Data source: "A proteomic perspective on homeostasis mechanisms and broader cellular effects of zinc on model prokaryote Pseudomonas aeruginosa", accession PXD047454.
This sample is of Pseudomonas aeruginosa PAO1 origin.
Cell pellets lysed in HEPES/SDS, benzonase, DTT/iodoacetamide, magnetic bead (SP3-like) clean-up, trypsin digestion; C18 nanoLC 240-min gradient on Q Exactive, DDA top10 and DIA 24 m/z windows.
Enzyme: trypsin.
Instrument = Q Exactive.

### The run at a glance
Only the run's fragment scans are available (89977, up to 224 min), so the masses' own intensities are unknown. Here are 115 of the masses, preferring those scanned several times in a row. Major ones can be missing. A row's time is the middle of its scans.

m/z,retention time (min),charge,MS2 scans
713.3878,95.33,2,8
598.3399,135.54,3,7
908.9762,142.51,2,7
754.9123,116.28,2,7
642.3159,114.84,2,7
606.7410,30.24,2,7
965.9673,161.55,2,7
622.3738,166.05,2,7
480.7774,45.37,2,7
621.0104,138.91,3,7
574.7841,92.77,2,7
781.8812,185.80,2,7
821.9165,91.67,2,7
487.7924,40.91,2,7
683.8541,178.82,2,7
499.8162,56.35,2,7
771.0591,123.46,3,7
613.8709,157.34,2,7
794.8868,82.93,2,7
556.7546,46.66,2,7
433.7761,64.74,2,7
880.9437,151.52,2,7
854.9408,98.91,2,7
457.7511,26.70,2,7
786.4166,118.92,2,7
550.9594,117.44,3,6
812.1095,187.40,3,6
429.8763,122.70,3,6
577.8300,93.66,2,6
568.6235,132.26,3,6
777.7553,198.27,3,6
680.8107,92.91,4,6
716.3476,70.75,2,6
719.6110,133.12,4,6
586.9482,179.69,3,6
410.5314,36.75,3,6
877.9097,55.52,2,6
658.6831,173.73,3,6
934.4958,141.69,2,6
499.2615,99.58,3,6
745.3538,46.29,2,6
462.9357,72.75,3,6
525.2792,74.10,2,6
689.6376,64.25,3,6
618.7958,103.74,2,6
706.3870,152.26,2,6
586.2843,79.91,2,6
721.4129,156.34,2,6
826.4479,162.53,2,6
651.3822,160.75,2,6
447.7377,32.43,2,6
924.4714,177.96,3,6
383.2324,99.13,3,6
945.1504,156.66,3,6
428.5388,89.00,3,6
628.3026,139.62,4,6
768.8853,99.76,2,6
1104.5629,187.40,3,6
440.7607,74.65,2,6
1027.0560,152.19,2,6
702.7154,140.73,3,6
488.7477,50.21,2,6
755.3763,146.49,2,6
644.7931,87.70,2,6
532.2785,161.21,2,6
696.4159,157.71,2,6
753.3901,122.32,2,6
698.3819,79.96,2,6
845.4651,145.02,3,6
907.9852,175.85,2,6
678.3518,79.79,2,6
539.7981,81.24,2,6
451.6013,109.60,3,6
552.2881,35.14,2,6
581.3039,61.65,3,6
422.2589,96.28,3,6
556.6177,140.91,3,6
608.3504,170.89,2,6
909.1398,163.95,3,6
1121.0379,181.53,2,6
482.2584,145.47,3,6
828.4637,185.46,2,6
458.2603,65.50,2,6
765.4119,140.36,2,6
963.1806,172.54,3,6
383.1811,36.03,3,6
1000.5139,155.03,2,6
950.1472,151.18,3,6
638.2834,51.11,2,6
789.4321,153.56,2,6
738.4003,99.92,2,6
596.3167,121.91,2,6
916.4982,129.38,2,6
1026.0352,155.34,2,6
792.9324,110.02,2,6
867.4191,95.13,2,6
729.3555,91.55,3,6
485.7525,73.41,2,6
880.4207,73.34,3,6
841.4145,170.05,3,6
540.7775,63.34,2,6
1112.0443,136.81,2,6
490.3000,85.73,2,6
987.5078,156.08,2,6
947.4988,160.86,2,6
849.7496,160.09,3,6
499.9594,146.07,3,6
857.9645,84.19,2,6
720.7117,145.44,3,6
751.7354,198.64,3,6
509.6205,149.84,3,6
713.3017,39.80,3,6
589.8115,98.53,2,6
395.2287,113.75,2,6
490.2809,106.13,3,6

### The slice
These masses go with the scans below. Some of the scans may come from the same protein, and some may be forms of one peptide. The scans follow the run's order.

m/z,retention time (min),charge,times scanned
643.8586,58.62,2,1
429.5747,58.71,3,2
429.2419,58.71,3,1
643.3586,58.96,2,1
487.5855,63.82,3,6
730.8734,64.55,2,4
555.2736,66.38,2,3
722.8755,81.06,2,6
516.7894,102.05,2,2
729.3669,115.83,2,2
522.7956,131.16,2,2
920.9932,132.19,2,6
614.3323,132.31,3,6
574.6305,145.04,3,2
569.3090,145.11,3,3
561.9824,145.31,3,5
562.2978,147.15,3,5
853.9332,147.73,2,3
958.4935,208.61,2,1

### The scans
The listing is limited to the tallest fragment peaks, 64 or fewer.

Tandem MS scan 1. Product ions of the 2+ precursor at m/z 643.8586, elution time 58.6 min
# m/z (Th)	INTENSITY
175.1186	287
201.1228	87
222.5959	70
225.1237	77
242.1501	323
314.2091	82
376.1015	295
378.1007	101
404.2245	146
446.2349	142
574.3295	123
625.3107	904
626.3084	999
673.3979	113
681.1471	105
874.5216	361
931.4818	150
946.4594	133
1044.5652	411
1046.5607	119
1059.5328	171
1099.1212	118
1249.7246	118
Labelled peaks: 175.1186 -> y1; 225.1237 -> b2-17; 242.1501 -> b2; 446.2349 -> y4; 574.3295 -> y5; 673.3979 -> y6; 931.4818 -> y8; 1044.5652 -> y9
Proposed peptide: IQLEEVKPSSR picked at isotope +1 99%

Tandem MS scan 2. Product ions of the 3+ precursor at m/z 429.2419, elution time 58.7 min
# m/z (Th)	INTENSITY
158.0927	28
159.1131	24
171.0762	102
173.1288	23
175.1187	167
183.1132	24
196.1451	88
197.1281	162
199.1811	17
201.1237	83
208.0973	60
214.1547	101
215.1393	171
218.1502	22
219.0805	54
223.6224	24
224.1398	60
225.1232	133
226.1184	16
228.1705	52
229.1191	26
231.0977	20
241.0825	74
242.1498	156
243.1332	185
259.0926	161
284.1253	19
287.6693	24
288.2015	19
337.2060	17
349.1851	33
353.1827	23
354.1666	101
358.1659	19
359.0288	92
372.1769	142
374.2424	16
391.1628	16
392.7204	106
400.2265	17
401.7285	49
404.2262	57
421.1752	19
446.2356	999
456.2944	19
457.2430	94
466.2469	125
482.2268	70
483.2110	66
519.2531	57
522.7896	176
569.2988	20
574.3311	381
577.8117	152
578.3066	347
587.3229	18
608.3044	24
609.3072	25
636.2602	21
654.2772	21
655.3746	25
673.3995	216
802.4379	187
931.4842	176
Labelled peaks: 158.0927 -> y1-17; 175.1187 -> y1; 201.1237 -> int. EV-28; 214.1547 -> a2; 215.1393 -> int. LE-28; 223.6224 -> y4(2+); 224.1398 -> b2-18; 225.1232 -> b2-17; 228.1705 -> int. VK; 229.1191 -> int. EV; 231.0977 -> int. EE-28; 241.0825 -> int. EE-18; 242.1498 -> b2; 243.1332 -> int. LE; 259.0926 -> int. EE; 287.6693 -> y5(2+); 337.2060 -> y6(2+); 349.1851 -> y3; 354.1666 -> int. LEE-18; 372.1769 -> int. LEE; 392.7204 -> y7-18(2+); 401.7285 -> y7(2+); 446.2356 -> y4; 457.2430 -> y8-18(2+); 466.2469 -> y8(2+); 522.7896 -> y9(2+); 574.3311 -> y5; 577.8117 -> y10-18(2+); 578.3066 -> y10-17(2+); 673.3995 -> y6; 802.4379 -> y7; 931.4842 -> y8
Proposed peptide: IQLEEVKPSSR 99%

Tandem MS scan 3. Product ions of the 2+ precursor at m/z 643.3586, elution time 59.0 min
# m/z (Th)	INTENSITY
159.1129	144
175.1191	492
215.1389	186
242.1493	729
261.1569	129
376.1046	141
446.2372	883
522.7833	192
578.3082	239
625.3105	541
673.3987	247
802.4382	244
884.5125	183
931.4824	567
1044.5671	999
The same neutral mass as scan 2, at another charge and at about the same time. Recurring here: scan 2's b2, y1, y4, y6, y7, y8 and y9(2+).
Labelled peaks: 175.1191 -> y1; 242.1493 -> b2; 446.2372 -> y4; 522.7833 -> y9(2+); 578.3082 -> y10-17(2+); 673.3987 -> y6; 802.4382 -> y7; 931.4824 -> y8; 1044.5671 -> y9
Proposed peptide: IQLEEVKPSSR 99%

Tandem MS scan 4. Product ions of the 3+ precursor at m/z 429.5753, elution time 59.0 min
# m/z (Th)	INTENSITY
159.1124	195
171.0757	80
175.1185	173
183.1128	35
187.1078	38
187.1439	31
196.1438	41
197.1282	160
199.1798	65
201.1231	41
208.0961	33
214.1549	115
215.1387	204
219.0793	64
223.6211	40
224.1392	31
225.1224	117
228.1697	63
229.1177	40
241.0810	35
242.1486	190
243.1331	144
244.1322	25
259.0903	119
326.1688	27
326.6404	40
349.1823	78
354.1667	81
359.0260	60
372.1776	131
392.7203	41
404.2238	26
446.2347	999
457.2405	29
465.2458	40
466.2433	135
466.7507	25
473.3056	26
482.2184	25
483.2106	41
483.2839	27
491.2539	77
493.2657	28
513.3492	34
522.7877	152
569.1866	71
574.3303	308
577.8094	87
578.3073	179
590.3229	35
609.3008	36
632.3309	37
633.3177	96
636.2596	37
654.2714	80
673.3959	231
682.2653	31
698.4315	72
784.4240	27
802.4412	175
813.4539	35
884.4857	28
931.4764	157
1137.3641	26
Labelled peaks: 175.1185 -> y1; 201.1231 -> int. EV-28; 214.1549 -> a2; 215.1387 -> int. LE-28; 223.6211 -> y4(2+); 224.1392 -> b2-18; 225.1224 -> b2-17; 228.1697 -> int. VK; 229.1177 -> int. EV; 241.0810 -> int. EE-18; 242.1486 -> b2; 243.1331 -> int. LE; 259.0903 -> int. EE; 349.1823 -> y3; 354.1667 -> int. LEE-18; 372.1776 -> int. LEE; 392.7203 -> y7-18(2+); 446.2347 -> y4; 457.2405 -> y8-18(2+); 466.2433 -> y8(2+); 522.7877 -> y9(2+); 574.3303 -> y5; 577.8094 -> y10-18(2+); 578.3073 -> y10-17(2+); 673.3959 -> y6; 784.4240 -> y7-18; 802.4412 -> y7; 931.4764 -> y8
Proposed peptide: IQLEEVKPSSR picked at isotope +1 99%

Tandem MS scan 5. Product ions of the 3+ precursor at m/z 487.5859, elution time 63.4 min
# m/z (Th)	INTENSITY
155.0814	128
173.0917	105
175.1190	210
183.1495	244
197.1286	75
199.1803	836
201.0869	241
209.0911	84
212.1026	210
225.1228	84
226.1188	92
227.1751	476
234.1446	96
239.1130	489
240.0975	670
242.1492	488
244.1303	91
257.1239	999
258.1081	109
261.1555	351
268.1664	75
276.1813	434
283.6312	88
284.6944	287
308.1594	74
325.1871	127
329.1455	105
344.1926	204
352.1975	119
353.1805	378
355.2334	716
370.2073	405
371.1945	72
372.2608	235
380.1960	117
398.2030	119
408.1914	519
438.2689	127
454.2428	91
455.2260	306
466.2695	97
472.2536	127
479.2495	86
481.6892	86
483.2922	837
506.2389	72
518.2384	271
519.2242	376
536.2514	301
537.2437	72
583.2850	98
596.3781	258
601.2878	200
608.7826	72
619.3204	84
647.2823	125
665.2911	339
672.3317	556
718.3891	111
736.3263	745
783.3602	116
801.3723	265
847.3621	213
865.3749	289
Labelled peaks: 173.0917 -> int. EA-28; 199.1803 -> a2; 201.0869 -> int. EA; 227.1751 -> b2; 240.0975 -> int. EQ-18; 242.1492 -> int. IQ; 244.1303 -> y2-17; 257.1239 -> int. QQ; 258.1081 -> int. EQ; 261.1555 -> y2; 329.1455 -> int. AEQ; 344.1926 -> y3-64; 353.1805 -> int. QIE-18; 355.2334 -> b3; 370.2073 -> int. IQQ; 371.1945 -> int. QIE; 408.1914 -> y3; 466.2695 -> b4-17; 472.2536 -> y4-64; 483.2922 -> b4; 518.2384 -> y4-18; 519.2242 -> y4-17; 536.2514 -> y4; 596.3781 -> b5; 608.7826 -> y10-18(2+); 647.2823 -> y5-18; 665.2911 -> y5; 672.3317 -> y6-64; 736.3263 -> y6; 801.3723 -> y7-64; 847.3621 -> y7-18; 865.3749 -> y7
Proposed peptide: IIQQIEAEQM(+15.99)NK 99%

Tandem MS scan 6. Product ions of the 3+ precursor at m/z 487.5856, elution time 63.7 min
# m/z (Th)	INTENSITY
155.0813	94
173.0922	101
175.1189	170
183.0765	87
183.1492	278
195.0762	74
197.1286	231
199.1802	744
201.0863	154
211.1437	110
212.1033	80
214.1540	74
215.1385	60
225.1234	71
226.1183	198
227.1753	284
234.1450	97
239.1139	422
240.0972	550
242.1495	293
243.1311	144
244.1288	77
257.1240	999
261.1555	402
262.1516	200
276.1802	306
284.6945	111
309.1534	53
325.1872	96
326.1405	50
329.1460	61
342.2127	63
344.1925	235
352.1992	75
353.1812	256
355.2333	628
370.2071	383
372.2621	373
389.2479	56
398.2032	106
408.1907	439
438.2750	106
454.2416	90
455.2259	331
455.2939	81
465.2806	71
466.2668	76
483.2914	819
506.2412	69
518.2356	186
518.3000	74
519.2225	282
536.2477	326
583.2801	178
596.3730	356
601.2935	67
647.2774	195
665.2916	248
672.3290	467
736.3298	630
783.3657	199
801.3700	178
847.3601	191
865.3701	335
Same precursor as scan 5 and at about the same time. The peaks in common include that scan's b4, b5, y2, y3, y4, y5, y6 and y7.
Labelled peaks: 173.0922 -> int. EA-28; 183.0765 -> int. EA-18; 199.1802 -> a2; 201.0863 -> int. EA; 214.1540 -> int. IQ-28; 227.1753 -> b2; 242.1495 -> int. IQ; 244.1288 -> y2-17; 257.1240 -> int. QQ; 261.1555 -> y2; 329.1460 -> int. AEQ; 344.1925 -> y3-64; 355.2333 -> b3; 370.2071 -> int. IQQ; 408.1907 -> y3; 455.2939 -> a4; 465.2806 -> b4-18; 466.2668 -> b4-17; 483.2914 -> b4; 518.2356 -> y4-18; 519.2225 -> y4-17; 536.2477 -> y4; 596.3730 -> b5; 601.2935 -> y5-64; 647.2774 -> y5-18; 665.2916 -> y5; 672.3290 -> y6-64; 736.3298 -> y6; 801.3700 -> y7-64; 847.3601 -> y7-18; 865.3701 -> y7
Proposed peptide: IIQQIEAEQM(+15.99)NK 99%

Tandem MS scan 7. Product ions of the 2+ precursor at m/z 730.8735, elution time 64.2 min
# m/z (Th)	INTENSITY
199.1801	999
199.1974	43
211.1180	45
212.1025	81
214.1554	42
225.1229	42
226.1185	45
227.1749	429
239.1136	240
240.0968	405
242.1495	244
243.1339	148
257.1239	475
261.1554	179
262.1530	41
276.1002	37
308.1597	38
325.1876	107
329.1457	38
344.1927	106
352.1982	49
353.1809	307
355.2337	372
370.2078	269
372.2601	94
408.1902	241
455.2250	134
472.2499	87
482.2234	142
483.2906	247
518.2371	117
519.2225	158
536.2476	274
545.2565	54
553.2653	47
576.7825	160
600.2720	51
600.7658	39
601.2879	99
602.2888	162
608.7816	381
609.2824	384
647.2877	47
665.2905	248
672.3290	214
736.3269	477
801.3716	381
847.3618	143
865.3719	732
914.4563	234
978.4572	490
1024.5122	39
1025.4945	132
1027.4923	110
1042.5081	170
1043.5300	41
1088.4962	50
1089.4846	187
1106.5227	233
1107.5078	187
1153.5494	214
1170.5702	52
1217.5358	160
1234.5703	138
The same neutral mass as scan 6, at another charge and at about the same time. Recurring here: that scan's b3, b4, y2, y3, y4, y5, y6 and y7.
Labelled peaks: 199.1801 -> a2; 214.1554 -> int. IQ-28; 225.1229 -> int. IE-18; 227.1749 -> b2; 242.1495 -> int. IQ; 243.1339 -> int. IE; 257.1239 -> int. QQ; 261.1554 -> y2; 276.1002 -> int. QM(+15.99); 329.1457 -> int. AEQ; 344.1927 -> y3-64; 355.2337 -> b3; 370.2078 -> int. IQQ; 408.1902 -> y3; 472.2499 -> y4-64; 483.2906 -> b4; 518.2371 -> y4-18; 519.2225 -> y4-17; 536.2476 -> y4; 608.7816 -> y10-18(2+); 609.2824 -> y10-18(2+) 13C; 665.2905 -> y5; 672.3290 -> y6-64; 736.3269 -> y6; 801.3716 -> y7-64; 847.3618 -> y7-18; 865.3719 -> y7; 914.4563 -> y8-64; 978.4572 -> y8; 1042.5081 -> y9-64; 1088.4962 -> y9-18; 1089.4846 -> y9-17; 1170.5702 -> y10-64; 1217.5358 -> y10-17; 1234.5703 -> y10
Proposed peptide: IIQQIEAEQM(+15.99)NK 99%

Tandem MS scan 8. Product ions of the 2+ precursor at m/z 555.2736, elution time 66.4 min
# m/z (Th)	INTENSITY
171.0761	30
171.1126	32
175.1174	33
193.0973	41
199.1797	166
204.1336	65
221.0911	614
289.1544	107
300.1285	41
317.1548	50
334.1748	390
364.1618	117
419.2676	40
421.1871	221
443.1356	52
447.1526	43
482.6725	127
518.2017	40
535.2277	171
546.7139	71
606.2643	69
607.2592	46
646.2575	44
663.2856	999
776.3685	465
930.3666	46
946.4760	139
Labelled peaks: 171.1126 -> int. GL; 193.0973 -> a2; 204.1336 -> y2; 221.0911 -> b2; 300.1285 -> int. GANG; 334.1748 -> b3; 364.1618 -> y3; 421.1871 -> y4; 518.2017 -> y5-17; 535.2277 -> y5; 606.2643 -> y6; 646.2575 -> y7-17; 663.2856 -> y7; 776.3685 -> y8; 946.4760 -> y10
Proposed peptide: YGLIGANGC(+57.02)GK 99%

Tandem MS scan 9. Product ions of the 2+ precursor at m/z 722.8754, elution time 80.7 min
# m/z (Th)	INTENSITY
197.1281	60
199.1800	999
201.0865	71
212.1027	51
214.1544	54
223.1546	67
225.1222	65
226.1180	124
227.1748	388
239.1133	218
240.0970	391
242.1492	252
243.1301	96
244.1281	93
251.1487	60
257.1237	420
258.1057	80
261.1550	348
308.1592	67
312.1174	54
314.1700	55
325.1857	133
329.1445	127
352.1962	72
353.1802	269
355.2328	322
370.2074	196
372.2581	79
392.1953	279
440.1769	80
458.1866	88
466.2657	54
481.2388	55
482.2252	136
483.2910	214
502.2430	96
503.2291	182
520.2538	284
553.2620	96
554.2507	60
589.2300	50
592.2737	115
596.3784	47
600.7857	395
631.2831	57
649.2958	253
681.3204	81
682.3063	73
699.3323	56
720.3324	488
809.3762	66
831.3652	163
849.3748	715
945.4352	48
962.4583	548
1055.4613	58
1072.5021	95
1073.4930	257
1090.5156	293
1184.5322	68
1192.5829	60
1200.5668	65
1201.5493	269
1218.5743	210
Compared with scan 7, this peptide measures about 16.00 Da lighter. Recurring here: that scan's b2, b3, b4 and y2. Moved by the same mass: that scan's y3 to 392.1953, y4 to 520.2538, y5 to 649.2958, y6 to 720.3324, y7 to 849.3748.
Labelled peaks: 199.1800 -> a2; 201.0865 -> int. EA; 214.1544 -> int. IQ-28; 227.1748 -> b2; 240.0970 -> int. EQ-18; 242.1492 -> int. IQ; 244.1281 -> y2-17; 257.1237 -> int. QQ; 258.1057 -> int. EQ; 261.1550 -> y2; 314.1700 -> int. IEA; 329.1445 -> int. AEQ; 355.2328 -> b3; 370.2074 -> int. IQQ; 392.1953 -> y3; 458.1866 -> int. EAEQ; 466.2657 -> b4-17; 483.2910 -> b4; 502.2430 -> y4-18; 503.2291 -> y4-17; 520.2538 -> y4; 596.3784 -> b5; 600.7857 -> y10-18(2+); 631.2831 -> y5-18; 649.2958 -> y5; 720.3324 -> y6; 831.3652 -> y7-18; 849.3748 -> y7; 945.4352 -> y8-17; 962.4583 -> y8; 1072.5021 -> y9-18; 1073.4930 -> y9-17; 1090.5156 -> y9; 1200.5668 -> y10-18; 1201.5493 -> y10-17; 1218.5743 -> y10
Proposed peptide: IIQQIEAEQMNK 99%

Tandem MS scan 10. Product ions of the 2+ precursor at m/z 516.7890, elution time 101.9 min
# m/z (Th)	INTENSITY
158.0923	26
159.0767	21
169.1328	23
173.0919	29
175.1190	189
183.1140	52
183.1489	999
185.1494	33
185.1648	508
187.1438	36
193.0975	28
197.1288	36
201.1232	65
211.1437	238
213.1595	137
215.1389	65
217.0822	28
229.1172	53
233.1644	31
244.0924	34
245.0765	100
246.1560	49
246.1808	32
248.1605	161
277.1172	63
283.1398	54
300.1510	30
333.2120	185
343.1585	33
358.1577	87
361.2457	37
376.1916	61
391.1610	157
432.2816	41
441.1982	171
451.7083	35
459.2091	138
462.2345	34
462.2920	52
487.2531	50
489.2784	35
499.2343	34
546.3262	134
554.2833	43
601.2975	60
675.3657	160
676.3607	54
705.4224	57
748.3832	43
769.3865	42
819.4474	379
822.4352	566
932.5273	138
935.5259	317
Labelled peaks: 183.1489 -> a2; 211.1437 -> b2; 244.0924 -> int. EN; 246.1808 -> y2; 277.1172 -> int. FE; 333.2120 -> y3; 343.1585 -> int. ENV; 391.1610 -> int. FEN; 432.2816 -> y4; 487.2531 -> b4; 546.3262 -> y5; 601.2975 -> b5; 675.3657 -> y6; 769.3865 -> b7-18; 822.4352 -> y7; 935.5259 -> y8
Proposed peptide: PLFENVSVK 99%

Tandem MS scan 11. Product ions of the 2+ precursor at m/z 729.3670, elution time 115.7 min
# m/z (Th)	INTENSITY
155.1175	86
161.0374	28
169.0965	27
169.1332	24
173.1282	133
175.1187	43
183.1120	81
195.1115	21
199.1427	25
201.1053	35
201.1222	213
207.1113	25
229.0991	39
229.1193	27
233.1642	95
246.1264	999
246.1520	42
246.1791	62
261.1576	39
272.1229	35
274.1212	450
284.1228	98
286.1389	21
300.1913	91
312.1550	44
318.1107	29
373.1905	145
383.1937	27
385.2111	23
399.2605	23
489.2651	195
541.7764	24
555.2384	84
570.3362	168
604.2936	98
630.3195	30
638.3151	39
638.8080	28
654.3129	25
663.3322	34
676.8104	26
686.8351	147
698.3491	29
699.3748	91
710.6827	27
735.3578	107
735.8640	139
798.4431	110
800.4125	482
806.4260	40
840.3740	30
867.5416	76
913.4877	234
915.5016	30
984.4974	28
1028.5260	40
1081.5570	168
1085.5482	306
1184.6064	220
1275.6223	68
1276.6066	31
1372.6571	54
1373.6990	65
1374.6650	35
Labelled peaks: 201.1222 -> int. DL-28; 229.1193 -> int. DL; 246.1264 -> a2; 246.1791 -> y2; 272.1229 -> int. VGD; 274.1212 -> b2; 286.1389 -> int. GDL; 312.1550 -> int. PVD; 373.1905 -> b3; 383.1937 -> int. GDLP; 489.2651 -> y5; 555.2384 -> int. PVDGGE; 604.2936 -> y6; 800.4125 -> y8; 913.4877 -> y9; 1028.5260 -> y10; 1085.5482 -> y11; 1184.6064 -> y12
Proposed peptide: C(+57.02)LVGDLPVDGGEVK 99%

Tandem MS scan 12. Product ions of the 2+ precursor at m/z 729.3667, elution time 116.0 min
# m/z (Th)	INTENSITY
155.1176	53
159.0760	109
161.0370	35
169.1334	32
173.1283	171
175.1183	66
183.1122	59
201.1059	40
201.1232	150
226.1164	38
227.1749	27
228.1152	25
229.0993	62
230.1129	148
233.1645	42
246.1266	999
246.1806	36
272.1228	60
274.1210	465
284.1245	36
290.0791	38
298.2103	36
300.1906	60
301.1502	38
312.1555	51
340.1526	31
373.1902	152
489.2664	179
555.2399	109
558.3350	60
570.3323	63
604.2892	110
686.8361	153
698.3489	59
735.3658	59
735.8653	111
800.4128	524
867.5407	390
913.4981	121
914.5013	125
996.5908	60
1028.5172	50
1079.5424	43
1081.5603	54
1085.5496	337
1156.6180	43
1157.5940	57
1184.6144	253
Same precursor as scan 11 and at about the same time. The peaks in common include scan 11's y2, y5, y6, y8, y9, y10, y11 and y12.
Labelled peaks: 246.1266 -> a2; 246.1806 -> y2; 272.1228 -> int. VGD; 274.1210 -> b2; 312.1555 -> int. PVD; 373.1902 -> b3; 489.2664 -> y5; 555.2399 -> int. PVDGGE; 604.2892 -> y6; 800.4128 -> y8; 913.4981 -> y9; 914.5013 -> y9 13C; 1028.5172 -> y10; 1085.5496 -> y11; 1184.6144 -> y12
Proposed peptide: C(+57.02)LVGDLPVDGGEVK 99%
Probably co-isolated: SAAAC(+57.02)EPLVALGAAR (2+, m/z 728.88): 159.0760 -> b2; 175.1183 -> y1; 230.1129 -> b3; 301.1502 -> b4; 558.3350 -> y6; 867.5407 -> y9; 1156.6180 -> y11

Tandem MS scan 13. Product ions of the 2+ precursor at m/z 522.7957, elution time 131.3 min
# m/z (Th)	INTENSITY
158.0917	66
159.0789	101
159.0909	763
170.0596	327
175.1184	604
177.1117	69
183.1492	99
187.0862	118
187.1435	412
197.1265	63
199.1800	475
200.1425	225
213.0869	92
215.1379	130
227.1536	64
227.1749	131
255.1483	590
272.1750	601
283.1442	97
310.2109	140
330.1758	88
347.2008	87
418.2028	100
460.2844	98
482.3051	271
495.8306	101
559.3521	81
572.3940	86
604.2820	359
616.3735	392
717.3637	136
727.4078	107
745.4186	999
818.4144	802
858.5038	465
Labelled peaks: 158.0917 -> y1-17; 159.0909 -> W immonium; 175.1184 -> y1; 187.1435 -> int. LT-28; 197.1265 -> int. LT-18; 215.1379 -> int. LT; 272.1750 -> a2; 330.1758 -> y3-17; 347.2008 -> y3; 460.2844 -> y4; 559.3521 -> y5; 616.3735 -> y6; 727.4078 -> y7-18; 745.4186 -> y7; 858.5038 -> y8
Proposed peptide: WLEGVLTAR 99%

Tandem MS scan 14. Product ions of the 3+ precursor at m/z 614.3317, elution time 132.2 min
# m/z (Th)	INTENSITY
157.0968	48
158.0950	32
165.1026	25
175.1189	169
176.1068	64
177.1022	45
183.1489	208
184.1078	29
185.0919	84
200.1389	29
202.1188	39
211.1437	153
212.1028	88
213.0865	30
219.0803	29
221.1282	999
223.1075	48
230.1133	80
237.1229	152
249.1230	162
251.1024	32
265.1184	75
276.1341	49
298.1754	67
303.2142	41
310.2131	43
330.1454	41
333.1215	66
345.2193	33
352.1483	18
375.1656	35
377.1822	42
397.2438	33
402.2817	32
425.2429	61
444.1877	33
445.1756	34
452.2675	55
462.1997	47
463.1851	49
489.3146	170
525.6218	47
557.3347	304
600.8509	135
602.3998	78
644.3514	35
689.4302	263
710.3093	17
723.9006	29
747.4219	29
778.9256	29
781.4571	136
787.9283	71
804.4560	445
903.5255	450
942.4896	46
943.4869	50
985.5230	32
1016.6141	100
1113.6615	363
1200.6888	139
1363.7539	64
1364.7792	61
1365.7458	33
Labelled peaks: 157.0968 -> int. SP-28; 158.0950 -> y1-17; 175.1189 -> y1; 183.1489 -> int. PI-28; 185.0919 -> int. SP; 202.1188 -> int. QT-28; 211.1437 -> int. PI; 212.1028 -> int. QT-18; 221.1282 -> a2; 223.1075 -> int. YS-28; 230.1133 -> int. QT; 237.1229 -> int. TY-28; 249.1230 -> b2; 251.1024 -> int. YS; 265.1184 -> int. TY; 276.1341 -> int. FQ; 298.1754 -> int. SPI; 303.2142 -> y2; 310.2131 -> int. PIV; 345.2193 -> y6(2+); 352.1483 -> int. TYS; 377.1822 -> b3; 397.2438 -> int. SPIV; 402.2817 -> y3; 425.2429 -> int. PIVD; 452.2675 -> y8(2+); 489.3146 -> y4; 557.3347 -> y10(2+); 600.8509 -> y11(2+); 602.3998 -> y5; 689.4302 -> y6; 710.3093 -> b6-18; 723.9006 -> y13-18(2+); 787.9283 -> y14-18(2+); 804.4560 -> y7; 903.5255 -> y8; 1016.6141 -> y9; 1113.6615 -> y10; 1200.6888 -> y11; 1363.7539 -> y12
Proposed peptide: TFQTYSPIVDSLSVKR 99%

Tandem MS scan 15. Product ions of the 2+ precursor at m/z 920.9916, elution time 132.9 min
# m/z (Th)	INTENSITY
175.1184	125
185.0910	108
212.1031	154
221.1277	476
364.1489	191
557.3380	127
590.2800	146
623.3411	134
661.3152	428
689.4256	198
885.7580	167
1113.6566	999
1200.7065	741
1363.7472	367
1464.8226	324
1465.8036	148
Same neutral mass as scan 14, in a different charge state. Shared peaks include scan 14's y1, y6, y10, y10(2+), y11 and y12.
Labelled peaks: 175.1184 -> y1; 185.0910 -> int. SP; 221.1277 -> a2; 557.3380 -> y10(2+); 689.4256 -> y6; 1113.6566 -> y10; 1200.7065 -> y11; 1363.7472 -> y12; 1464.8226 -> y13
Proposed peptide: TFQTYSPIVDSLSVKR 90%

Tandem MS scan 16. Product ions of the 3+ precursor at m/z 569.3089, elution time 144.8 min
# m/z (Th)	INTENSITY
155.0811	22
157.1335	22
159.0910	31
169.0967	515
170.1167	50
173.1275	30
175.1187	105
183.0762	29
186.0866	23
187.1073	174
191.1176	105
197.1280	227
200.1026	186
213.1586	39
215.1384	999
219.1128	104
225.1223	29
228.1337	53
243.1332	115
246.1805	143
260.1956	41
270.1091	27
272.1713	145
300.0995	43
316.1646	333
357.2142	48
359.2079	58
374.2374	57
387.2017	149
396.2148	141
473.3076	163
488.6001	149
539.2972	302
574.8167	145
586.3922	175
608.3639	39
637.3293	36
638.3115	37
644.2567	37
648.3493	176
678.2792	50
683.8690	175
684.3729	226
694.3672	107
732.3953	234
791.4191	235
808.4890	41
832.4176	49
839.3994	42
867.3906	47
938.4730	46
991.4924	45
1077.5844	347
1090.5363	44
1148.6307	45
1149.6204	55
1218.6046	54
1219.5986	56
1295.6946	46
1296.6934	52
Labelled peaks: 155.0811 -> int. PG; 169.0967 -> int. PA; 191.1176 -> int. AF-28; 213.1586 -> int. VI; 215.1384 -> a2; 219.1128 -> int. AF; 225.1223 -> b2-18; 228.1337 -> int. VQ; 243.1332 -> b2; 246.1805 -> y2; 316.1646 -> int. PAF; 357.2142 -> y3-17; 374.2374 -> y3; 387.2017 -> int. PAFA; 473.3076 -> y4; 488.6001 -> y14(3+); 539.2972 -> y10(2+); 574.8167 -> y11(2+); 586.3922 -> y5; 648.3493 -> y12(2+); 683.8690 -> y13(2+); 684.3729 -> y13(2+) 13C; 732.3953 -> y14(2+); 1077.5844 -> y10; 1148.6307 -> y11; 1295.6946 -> y12; 1296.6934 -> y12 13C
Proposed peptide: EIPAFAPGDTVIVQVK with a sodium ion in place of a proton (+21.982 Da); the site is not settled 90%

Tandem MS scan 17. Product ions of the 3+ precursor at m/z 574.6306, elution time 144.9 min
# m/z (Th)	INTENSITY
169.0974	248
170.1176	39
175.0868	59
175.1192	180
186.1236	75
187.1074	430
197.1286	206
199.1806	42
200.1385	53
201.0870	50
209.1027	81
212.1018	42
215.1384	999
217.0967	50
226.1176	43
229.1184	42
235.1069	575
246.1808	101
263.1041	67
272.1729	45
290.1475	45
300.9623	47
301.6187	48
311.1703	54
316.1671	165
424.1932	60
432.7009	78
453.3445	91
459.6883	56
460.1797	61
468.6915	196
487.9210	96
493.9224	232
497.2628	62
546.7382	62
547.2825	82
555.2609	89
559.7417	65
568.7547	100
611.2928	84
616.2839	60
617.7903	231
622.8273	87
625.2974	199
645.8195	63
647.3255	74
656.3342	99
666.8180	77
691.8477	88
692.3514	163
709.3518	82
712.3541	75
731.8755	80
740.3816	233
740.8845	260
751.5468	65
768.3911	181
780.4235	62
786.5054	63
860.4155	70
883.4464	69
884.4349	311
Labelled peaks: 215.1384 -> a2; 226.1176 -> int. APG; 246.1808 -> y2; 290.1475 -> int. AFA; 316.1671 -> int. PAF; 493.9224 -> y14(3+); 547.2825 -> y10(2+); 647.3255 -> y12-18(2+); 656.3342 -> y12(2+); 691.8477 -> y13(2+); 731.8755 -> y14-17(2+); 740.3816 -> y14(2+); 740.8845 -> y14(2+) 13C; 786.5054 -> y7
Proposed peptide: EIPAFAPGDTVIVQVK + a calcium ion in place of two protons (+37.947 Da) (site open) 40%

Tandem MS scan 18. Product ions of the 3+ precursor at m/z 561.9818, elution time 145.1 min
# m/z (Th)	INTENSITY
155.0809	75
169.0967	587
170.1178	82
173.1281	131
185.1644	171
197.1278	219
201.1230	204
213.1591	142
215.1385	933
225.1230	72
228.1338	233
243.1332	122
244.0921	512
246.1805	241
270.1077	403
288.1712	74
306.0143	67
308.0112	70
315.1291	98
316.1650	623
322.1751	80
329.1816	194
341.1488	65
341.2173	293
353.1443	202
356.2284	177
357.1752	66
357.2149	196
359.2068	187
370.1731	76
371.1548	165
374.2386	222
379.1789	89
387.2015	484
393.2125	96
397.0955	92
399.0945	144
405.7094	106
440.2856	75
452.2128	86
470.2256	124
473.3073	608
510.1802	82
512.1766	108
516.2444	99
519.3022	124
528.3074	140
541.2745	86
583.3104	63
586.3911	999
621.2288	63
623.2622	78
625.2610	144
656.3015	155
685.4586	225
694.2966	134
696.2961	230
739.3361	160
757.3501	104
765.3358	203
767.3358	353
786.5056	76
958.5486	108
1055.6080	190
Against scan 16, this peptide measures about 21.98 Da lighter. Shared peaks include that scan's b2, y2, y3, y4 and y5. Moved by the same mass, divided by the ion's charge: scan 16's y10 to 1055.6080, y10(2+) to 528.3074.
Labelled peaks: 215.1385 -> a2; 225.1230 -> b2-18; 243.1332 -> b2; 246.1805 -> y2; 270.1077 -> int. PGD; 316.1650 -> int. PAF; 322.1751 -> b3-18; 341.2173 -> int. IVQ; 356.2284 -> y3-18; 357.2149 -> y3-17; 371.1548 -> int. PGDT; 374.2386 -> y3; 387.2015 -> int. PAFA; 393.2125 -> b4-18; 440.2856 -> int. VIVQ; 470.2256 -> int. PGDTV; 473.3073 -> y4; 519.3022 -> y10-18(2+); 528.3074 -> y10(2+); 541.2745 -> int. PAFAPG; 583.3104 -> int. PGDTVI; 586.3911 -> y5; 685.4586 -> y6; 786.5056 -> y7; 958.5486 -> y9; 1055.6080 -> y10
Proposed peptide: EIPAFAPGDTVIVQVK 99%

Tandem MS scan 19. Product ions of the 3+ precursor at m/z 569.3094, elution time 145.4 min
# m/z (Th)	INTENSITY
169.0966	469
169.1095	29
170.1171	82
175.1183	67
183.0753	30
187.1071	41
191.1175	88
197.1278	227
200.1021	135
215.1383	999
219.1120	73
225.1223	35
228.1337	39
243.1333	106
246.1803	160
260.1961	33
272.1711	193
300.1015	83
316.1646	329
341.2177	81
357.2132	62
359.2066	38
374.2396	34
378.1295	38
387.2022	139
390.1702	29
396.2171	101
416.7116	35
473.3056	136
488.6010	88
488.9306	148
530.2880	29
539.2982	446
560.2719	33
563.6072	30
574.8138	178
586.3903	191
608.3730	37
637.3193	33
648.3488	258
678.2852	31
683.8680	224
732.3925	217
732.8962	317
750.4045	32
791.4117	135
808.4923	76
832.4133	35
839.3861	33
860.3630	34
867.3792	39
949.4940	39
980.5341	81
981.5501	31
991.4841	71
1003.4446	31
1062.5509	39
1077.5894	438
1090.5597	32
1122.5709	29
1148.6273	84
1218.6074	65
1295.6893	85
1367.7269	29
The same precursor as scan 16. Shared peaks include scan 16's y10(2+), y11, y11(2+), y12, y12(2+), y13(2+), y14(2+) and y14(3+).
Labelled peaks: 169.0966 -> int. PA; 191.1175 -> int. AF-28; 215.1383 -> a2; 219.1120 -> int. AF; 225.1223 -> b2-18; 228.1337 -> int. VQ; 243.1333 -> b2; 246.1803 -> y2; 316.1646 -> int. PAF; 341.2177 -> int. IVQ; 357.2132 -> y3-17; 374.2396 -> y3; 387.2022 -> int. PAFA; 473.3056 -> y4; 488.6010 -> y14(3+); 488.9306 -> y14(3+) 13C; 530.2880 -> y10-18(2+); 539.2982 -> y10(2+); 574.8138 -> y11(2+); 586.3903 -> y5; 648.3488 -> y12(2+); 683.8680 -> y13(2+); 732.3925 -> y14(2+); 732.8962 -> y14(2+) 13C; 980.5341 -> y9; 1003.4446 -> b10-18; 1077.5894 -> y10; 1148.6273 -> y11; 1295.6893 -> y12
Proposed peptide: EIPAFAPGDTVIVQVK plus a sodium ion in place of a proton (+21.982 Da), site not determined 90%

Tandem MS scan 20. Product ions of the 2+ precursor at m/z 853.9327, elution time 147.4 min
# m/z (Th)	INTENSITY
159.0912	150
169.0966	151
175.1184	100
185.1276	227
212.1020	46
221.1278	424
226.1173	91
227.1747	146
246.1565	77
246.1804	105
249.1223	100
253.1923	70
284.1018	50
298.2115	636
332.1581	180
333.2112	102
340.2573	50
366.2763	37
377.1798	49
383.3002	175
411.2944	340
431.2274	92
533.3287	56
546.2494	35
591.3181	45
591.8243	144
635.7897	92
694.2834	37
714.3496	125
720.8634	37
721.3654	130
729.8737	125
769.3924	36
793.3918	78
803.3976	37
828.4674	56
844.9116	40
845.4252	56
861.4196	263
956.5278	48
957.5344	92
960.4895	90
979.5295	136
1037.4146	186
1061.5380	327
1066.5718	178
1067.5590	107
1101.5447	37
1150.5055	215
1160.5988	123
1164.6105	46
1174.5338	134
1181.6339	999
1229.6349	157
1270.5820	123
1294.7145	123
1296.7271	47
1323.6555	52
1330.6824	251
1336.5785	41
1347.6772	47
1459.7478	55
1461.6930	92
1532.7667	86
Against scan 15, this peptide measures about 134.12 Da lighter. Shifted by that mass: that scan's y11 to 1066.5718 (y10 here), y12 to 1229.6349 (y11 here), y13 to 1330.6824 (y12 here).
Labelled peaks: 221.1278 -> a2; 246.1804 -> y2; 249.1223 -> b2; 333.2112 -> y3; 377.1798 -> b3; 533.3287 -> y5; 720.8634 -> y13-18(2+); 721.3654 -> y13-17(2+); 729.8737 -> y13(2+); 845.4252 -> precursor-17(2+); 1066.5718 -> y10; 1174.5338 -> b10; 1229.6349 -> y11; 1330.6824 -> y12; 1461.6930 -> b13
Proposed peptide: TFQTYSPIVDSLSVK with a sodium ion in place of a proton (+21.982 Da); the site is not settled 90%

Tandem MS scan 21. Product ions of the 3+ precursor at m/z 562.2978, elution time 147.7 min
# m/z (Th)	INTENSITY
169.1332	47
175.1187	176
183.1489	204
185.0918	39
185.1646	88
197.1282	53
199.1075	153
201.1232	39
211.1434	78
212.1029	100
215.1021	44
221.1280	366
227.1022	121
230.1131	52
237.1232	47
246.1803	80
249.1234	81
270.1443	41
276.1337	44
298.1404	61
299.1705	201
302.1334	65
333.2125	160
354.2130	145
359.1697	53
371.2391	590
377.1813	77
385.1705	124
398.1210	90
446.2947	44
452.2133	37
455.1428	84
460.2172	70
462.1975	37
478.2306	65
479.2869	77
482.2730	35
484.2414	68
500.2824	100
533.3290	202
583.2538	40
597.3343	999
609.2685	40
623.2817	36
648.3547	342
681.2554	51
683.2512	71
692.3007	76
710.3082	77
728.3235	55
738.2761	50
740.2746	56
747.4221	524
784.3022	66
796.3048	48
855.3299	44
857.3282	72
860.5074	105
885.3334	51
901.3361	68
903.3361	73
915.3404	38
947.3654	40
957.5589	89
Compared with scan 20, this peptide measures about 21.98 Da lighter. Recurring here: scan 20's b2, b3, y2, y3 and y5.
Labelled peaks: 221.1280 -> a2; 246.1803 -> y2; 249.1234 -> b2; 302.1334 -> int. VDS; 333.2125 -> y3; 359.1697 -> b3-18; 377.1813 -> b3; 446.2947 -> y4; 460.2172 -> b4-18; 478.2306 -> b4; 479.2869 -> y9(2+); 533.3290 -> y5; 623.2817 -> b5-18; 648.3547 -> y6; 710.3082 -> b6-18; 728.3235 -> b6; 747.4221 -> y7; 860.5074 -> y8; 957.5589 -> y9
Proposed peptide: TFQTYSPIVDSLSVK 99%

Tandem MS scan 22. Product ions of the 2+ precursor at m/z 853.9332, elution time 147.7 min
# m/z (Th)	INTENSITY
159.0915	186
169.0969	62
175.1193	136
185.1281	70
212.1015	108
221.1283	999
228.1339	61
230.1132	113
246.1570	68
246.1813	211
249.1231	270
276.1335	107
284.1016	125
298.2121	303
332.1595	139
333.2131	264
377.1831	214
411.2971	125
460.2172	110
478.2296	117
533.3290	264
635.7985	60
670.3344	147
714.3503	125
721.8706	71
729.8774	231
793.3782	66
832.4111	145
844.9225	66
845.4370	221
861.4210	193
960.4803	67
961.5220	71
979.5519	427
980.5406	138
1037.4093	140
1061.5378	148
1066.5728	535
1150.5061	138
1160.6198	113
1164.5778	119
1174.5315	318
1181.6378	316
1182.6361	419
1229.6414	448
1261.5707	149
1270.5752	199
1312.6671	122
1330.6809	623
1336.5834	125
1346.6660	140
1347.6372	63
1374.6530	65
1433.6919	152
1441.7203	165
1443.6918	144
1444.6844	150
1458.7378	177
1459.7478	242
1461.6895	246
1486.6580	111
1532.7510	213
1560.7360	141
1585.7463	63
The same precursor as scan 20 and at about the same time. The peaks in common include that scan's b13, y2, y3, y5, y10, y11, y12 and y13(2+).
Labelled peaks: 212.1015 -> int. QT-18; 221.1283 -> a2; 230.1132 -> int. QT; 246.1813 -> y2; 249.1231 -> b2; 276.1335 -> int. FQ; 333.2131 -> y3; 377.1831 -> b3; 460.2172 -> b4-18; 478.2296 -> b4; 533.3290 -> y5; 670.3344 -> y6; 729.8774 -> y13(2+); 844.9225 -> precursor-18(2+); 961.5220 -> y9-18; 979.5519 -> y9; 1066.5728 -> y10; 1174.5315 -> b10; 1229.6414 -> y11; 1261.5707 -> b11; 1312.6671 -> y12-18; 1330.6809 -> y12; 1346.6660 -> a12; 1374.6530 -> b12; 1433.6919 -> a13; 1441.7203 -> y13-17; 1443.6918 -> b13-18; 1444.6844 -> b13-18 13C; 1458.7378 -> y13; 1459.7478 -> y13 13C; 1461.6895 -> b13; 1532.7510 -> a14; 1560.7360 -> b14
Proposed peptide: TFQTYSPIVDSLSVK with a sodium ion in place of a proton (+21.982 Da); the site is not settled 90%

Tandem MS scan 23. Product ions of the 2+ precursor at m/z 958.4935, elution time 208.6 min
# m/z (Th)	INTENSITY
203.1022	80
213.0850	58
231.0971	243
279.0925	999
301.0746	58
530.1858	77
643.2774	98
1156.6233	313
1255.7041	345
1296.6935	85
Labelled peaks: no ion series assigned
Proposed peptide: unidentified

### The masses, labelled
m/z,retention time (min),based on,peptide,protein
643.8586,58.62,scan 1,IQLEEVKPSSR picked at isotope +1,Probable ATP-binding protein YbiT (Q9I2E0)
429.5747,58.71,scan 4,IQLEEVKPSSR picked at isotope +1,Probable ATP-binding protein YbiT (Q9I2E0)
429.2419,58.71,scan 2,IQLEEVKPSSR,Probable ATP-binding protein YbiT (Q9I2E0)
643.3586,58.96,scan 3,IQLEEVKPSSR,Probable ATP-binding protein YbiT (Q9I2E0)
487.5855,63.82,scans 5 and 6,IIQQIEAEQM(+15.99)NK,rplS
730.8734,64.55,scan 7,IIQQIEAEQM(+15.99)NK,rplS
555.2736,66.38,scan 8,YGLIGANGC(+57.02)GK,Probable ATP-binding protein YbiT (Q9I2E0)
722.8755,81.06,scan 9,IIQQIEAEQMNK,rplS
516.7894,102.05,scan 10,PLFENVSVK,Probable ATP-binding protein YbiT (Q9I2E0)
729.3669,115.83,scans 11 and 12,C(+57.02)LVGDLPVDGGEVK,Probable ATP-binding protein YbiT (Q9I2E0)
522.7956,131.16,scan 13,WLEGVLTAR,Probable ATP-binding protein YbiT (Q9I2E0)
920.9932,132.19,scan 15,TFQTYSPIVDSLSVKR,rplS
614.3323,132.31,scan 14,TFQTYSPIVDSLSVKR,rplS
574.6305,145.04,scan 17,"EIPAFAPGDTVIVQVK, carrying a calcium ion in place of two protons (+37.947 Da) at an undetermined site (only a guess)","rplS, if the peptide is right"
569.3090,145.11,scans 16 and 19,EIPAFAPGDTVIVQVK with a sodium ion in place of a proton (+21.982 Da) (unlocalised),rplS
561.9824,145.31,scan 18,EIPAFAPGDTVIVQVK,rplS
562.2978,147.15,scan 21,TFQTYSPIVDSLSVK,rplS
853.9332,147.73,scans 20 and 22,TFQTYSPIVDSLSVK with a sodium ion in place of a proton (+21.982 Da); the site is not settled,rplS
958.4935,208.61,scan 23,not assigned,-

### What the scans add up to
- Scans 1, 2, 3, 4, 8, 10, 11, 12 and 13: 5 peptides of Probable ATP-binding protein YbiT (PA1964, Q9I2E0). These scans cover residues 7-15, 22-32, 185-193, 284-294 and 356-369 of its 521 residues.
- Scans 5, 6, 7, 9, 14, 15, 16, 18, 19, 20, 21 and 22: 4 peptides of Large ribosomal subunit protein bL19 (rplS, Q9HXQ2). These scans cover residues 5-32 and 74-89 of its 116 residues. Scan 17 may belong here too.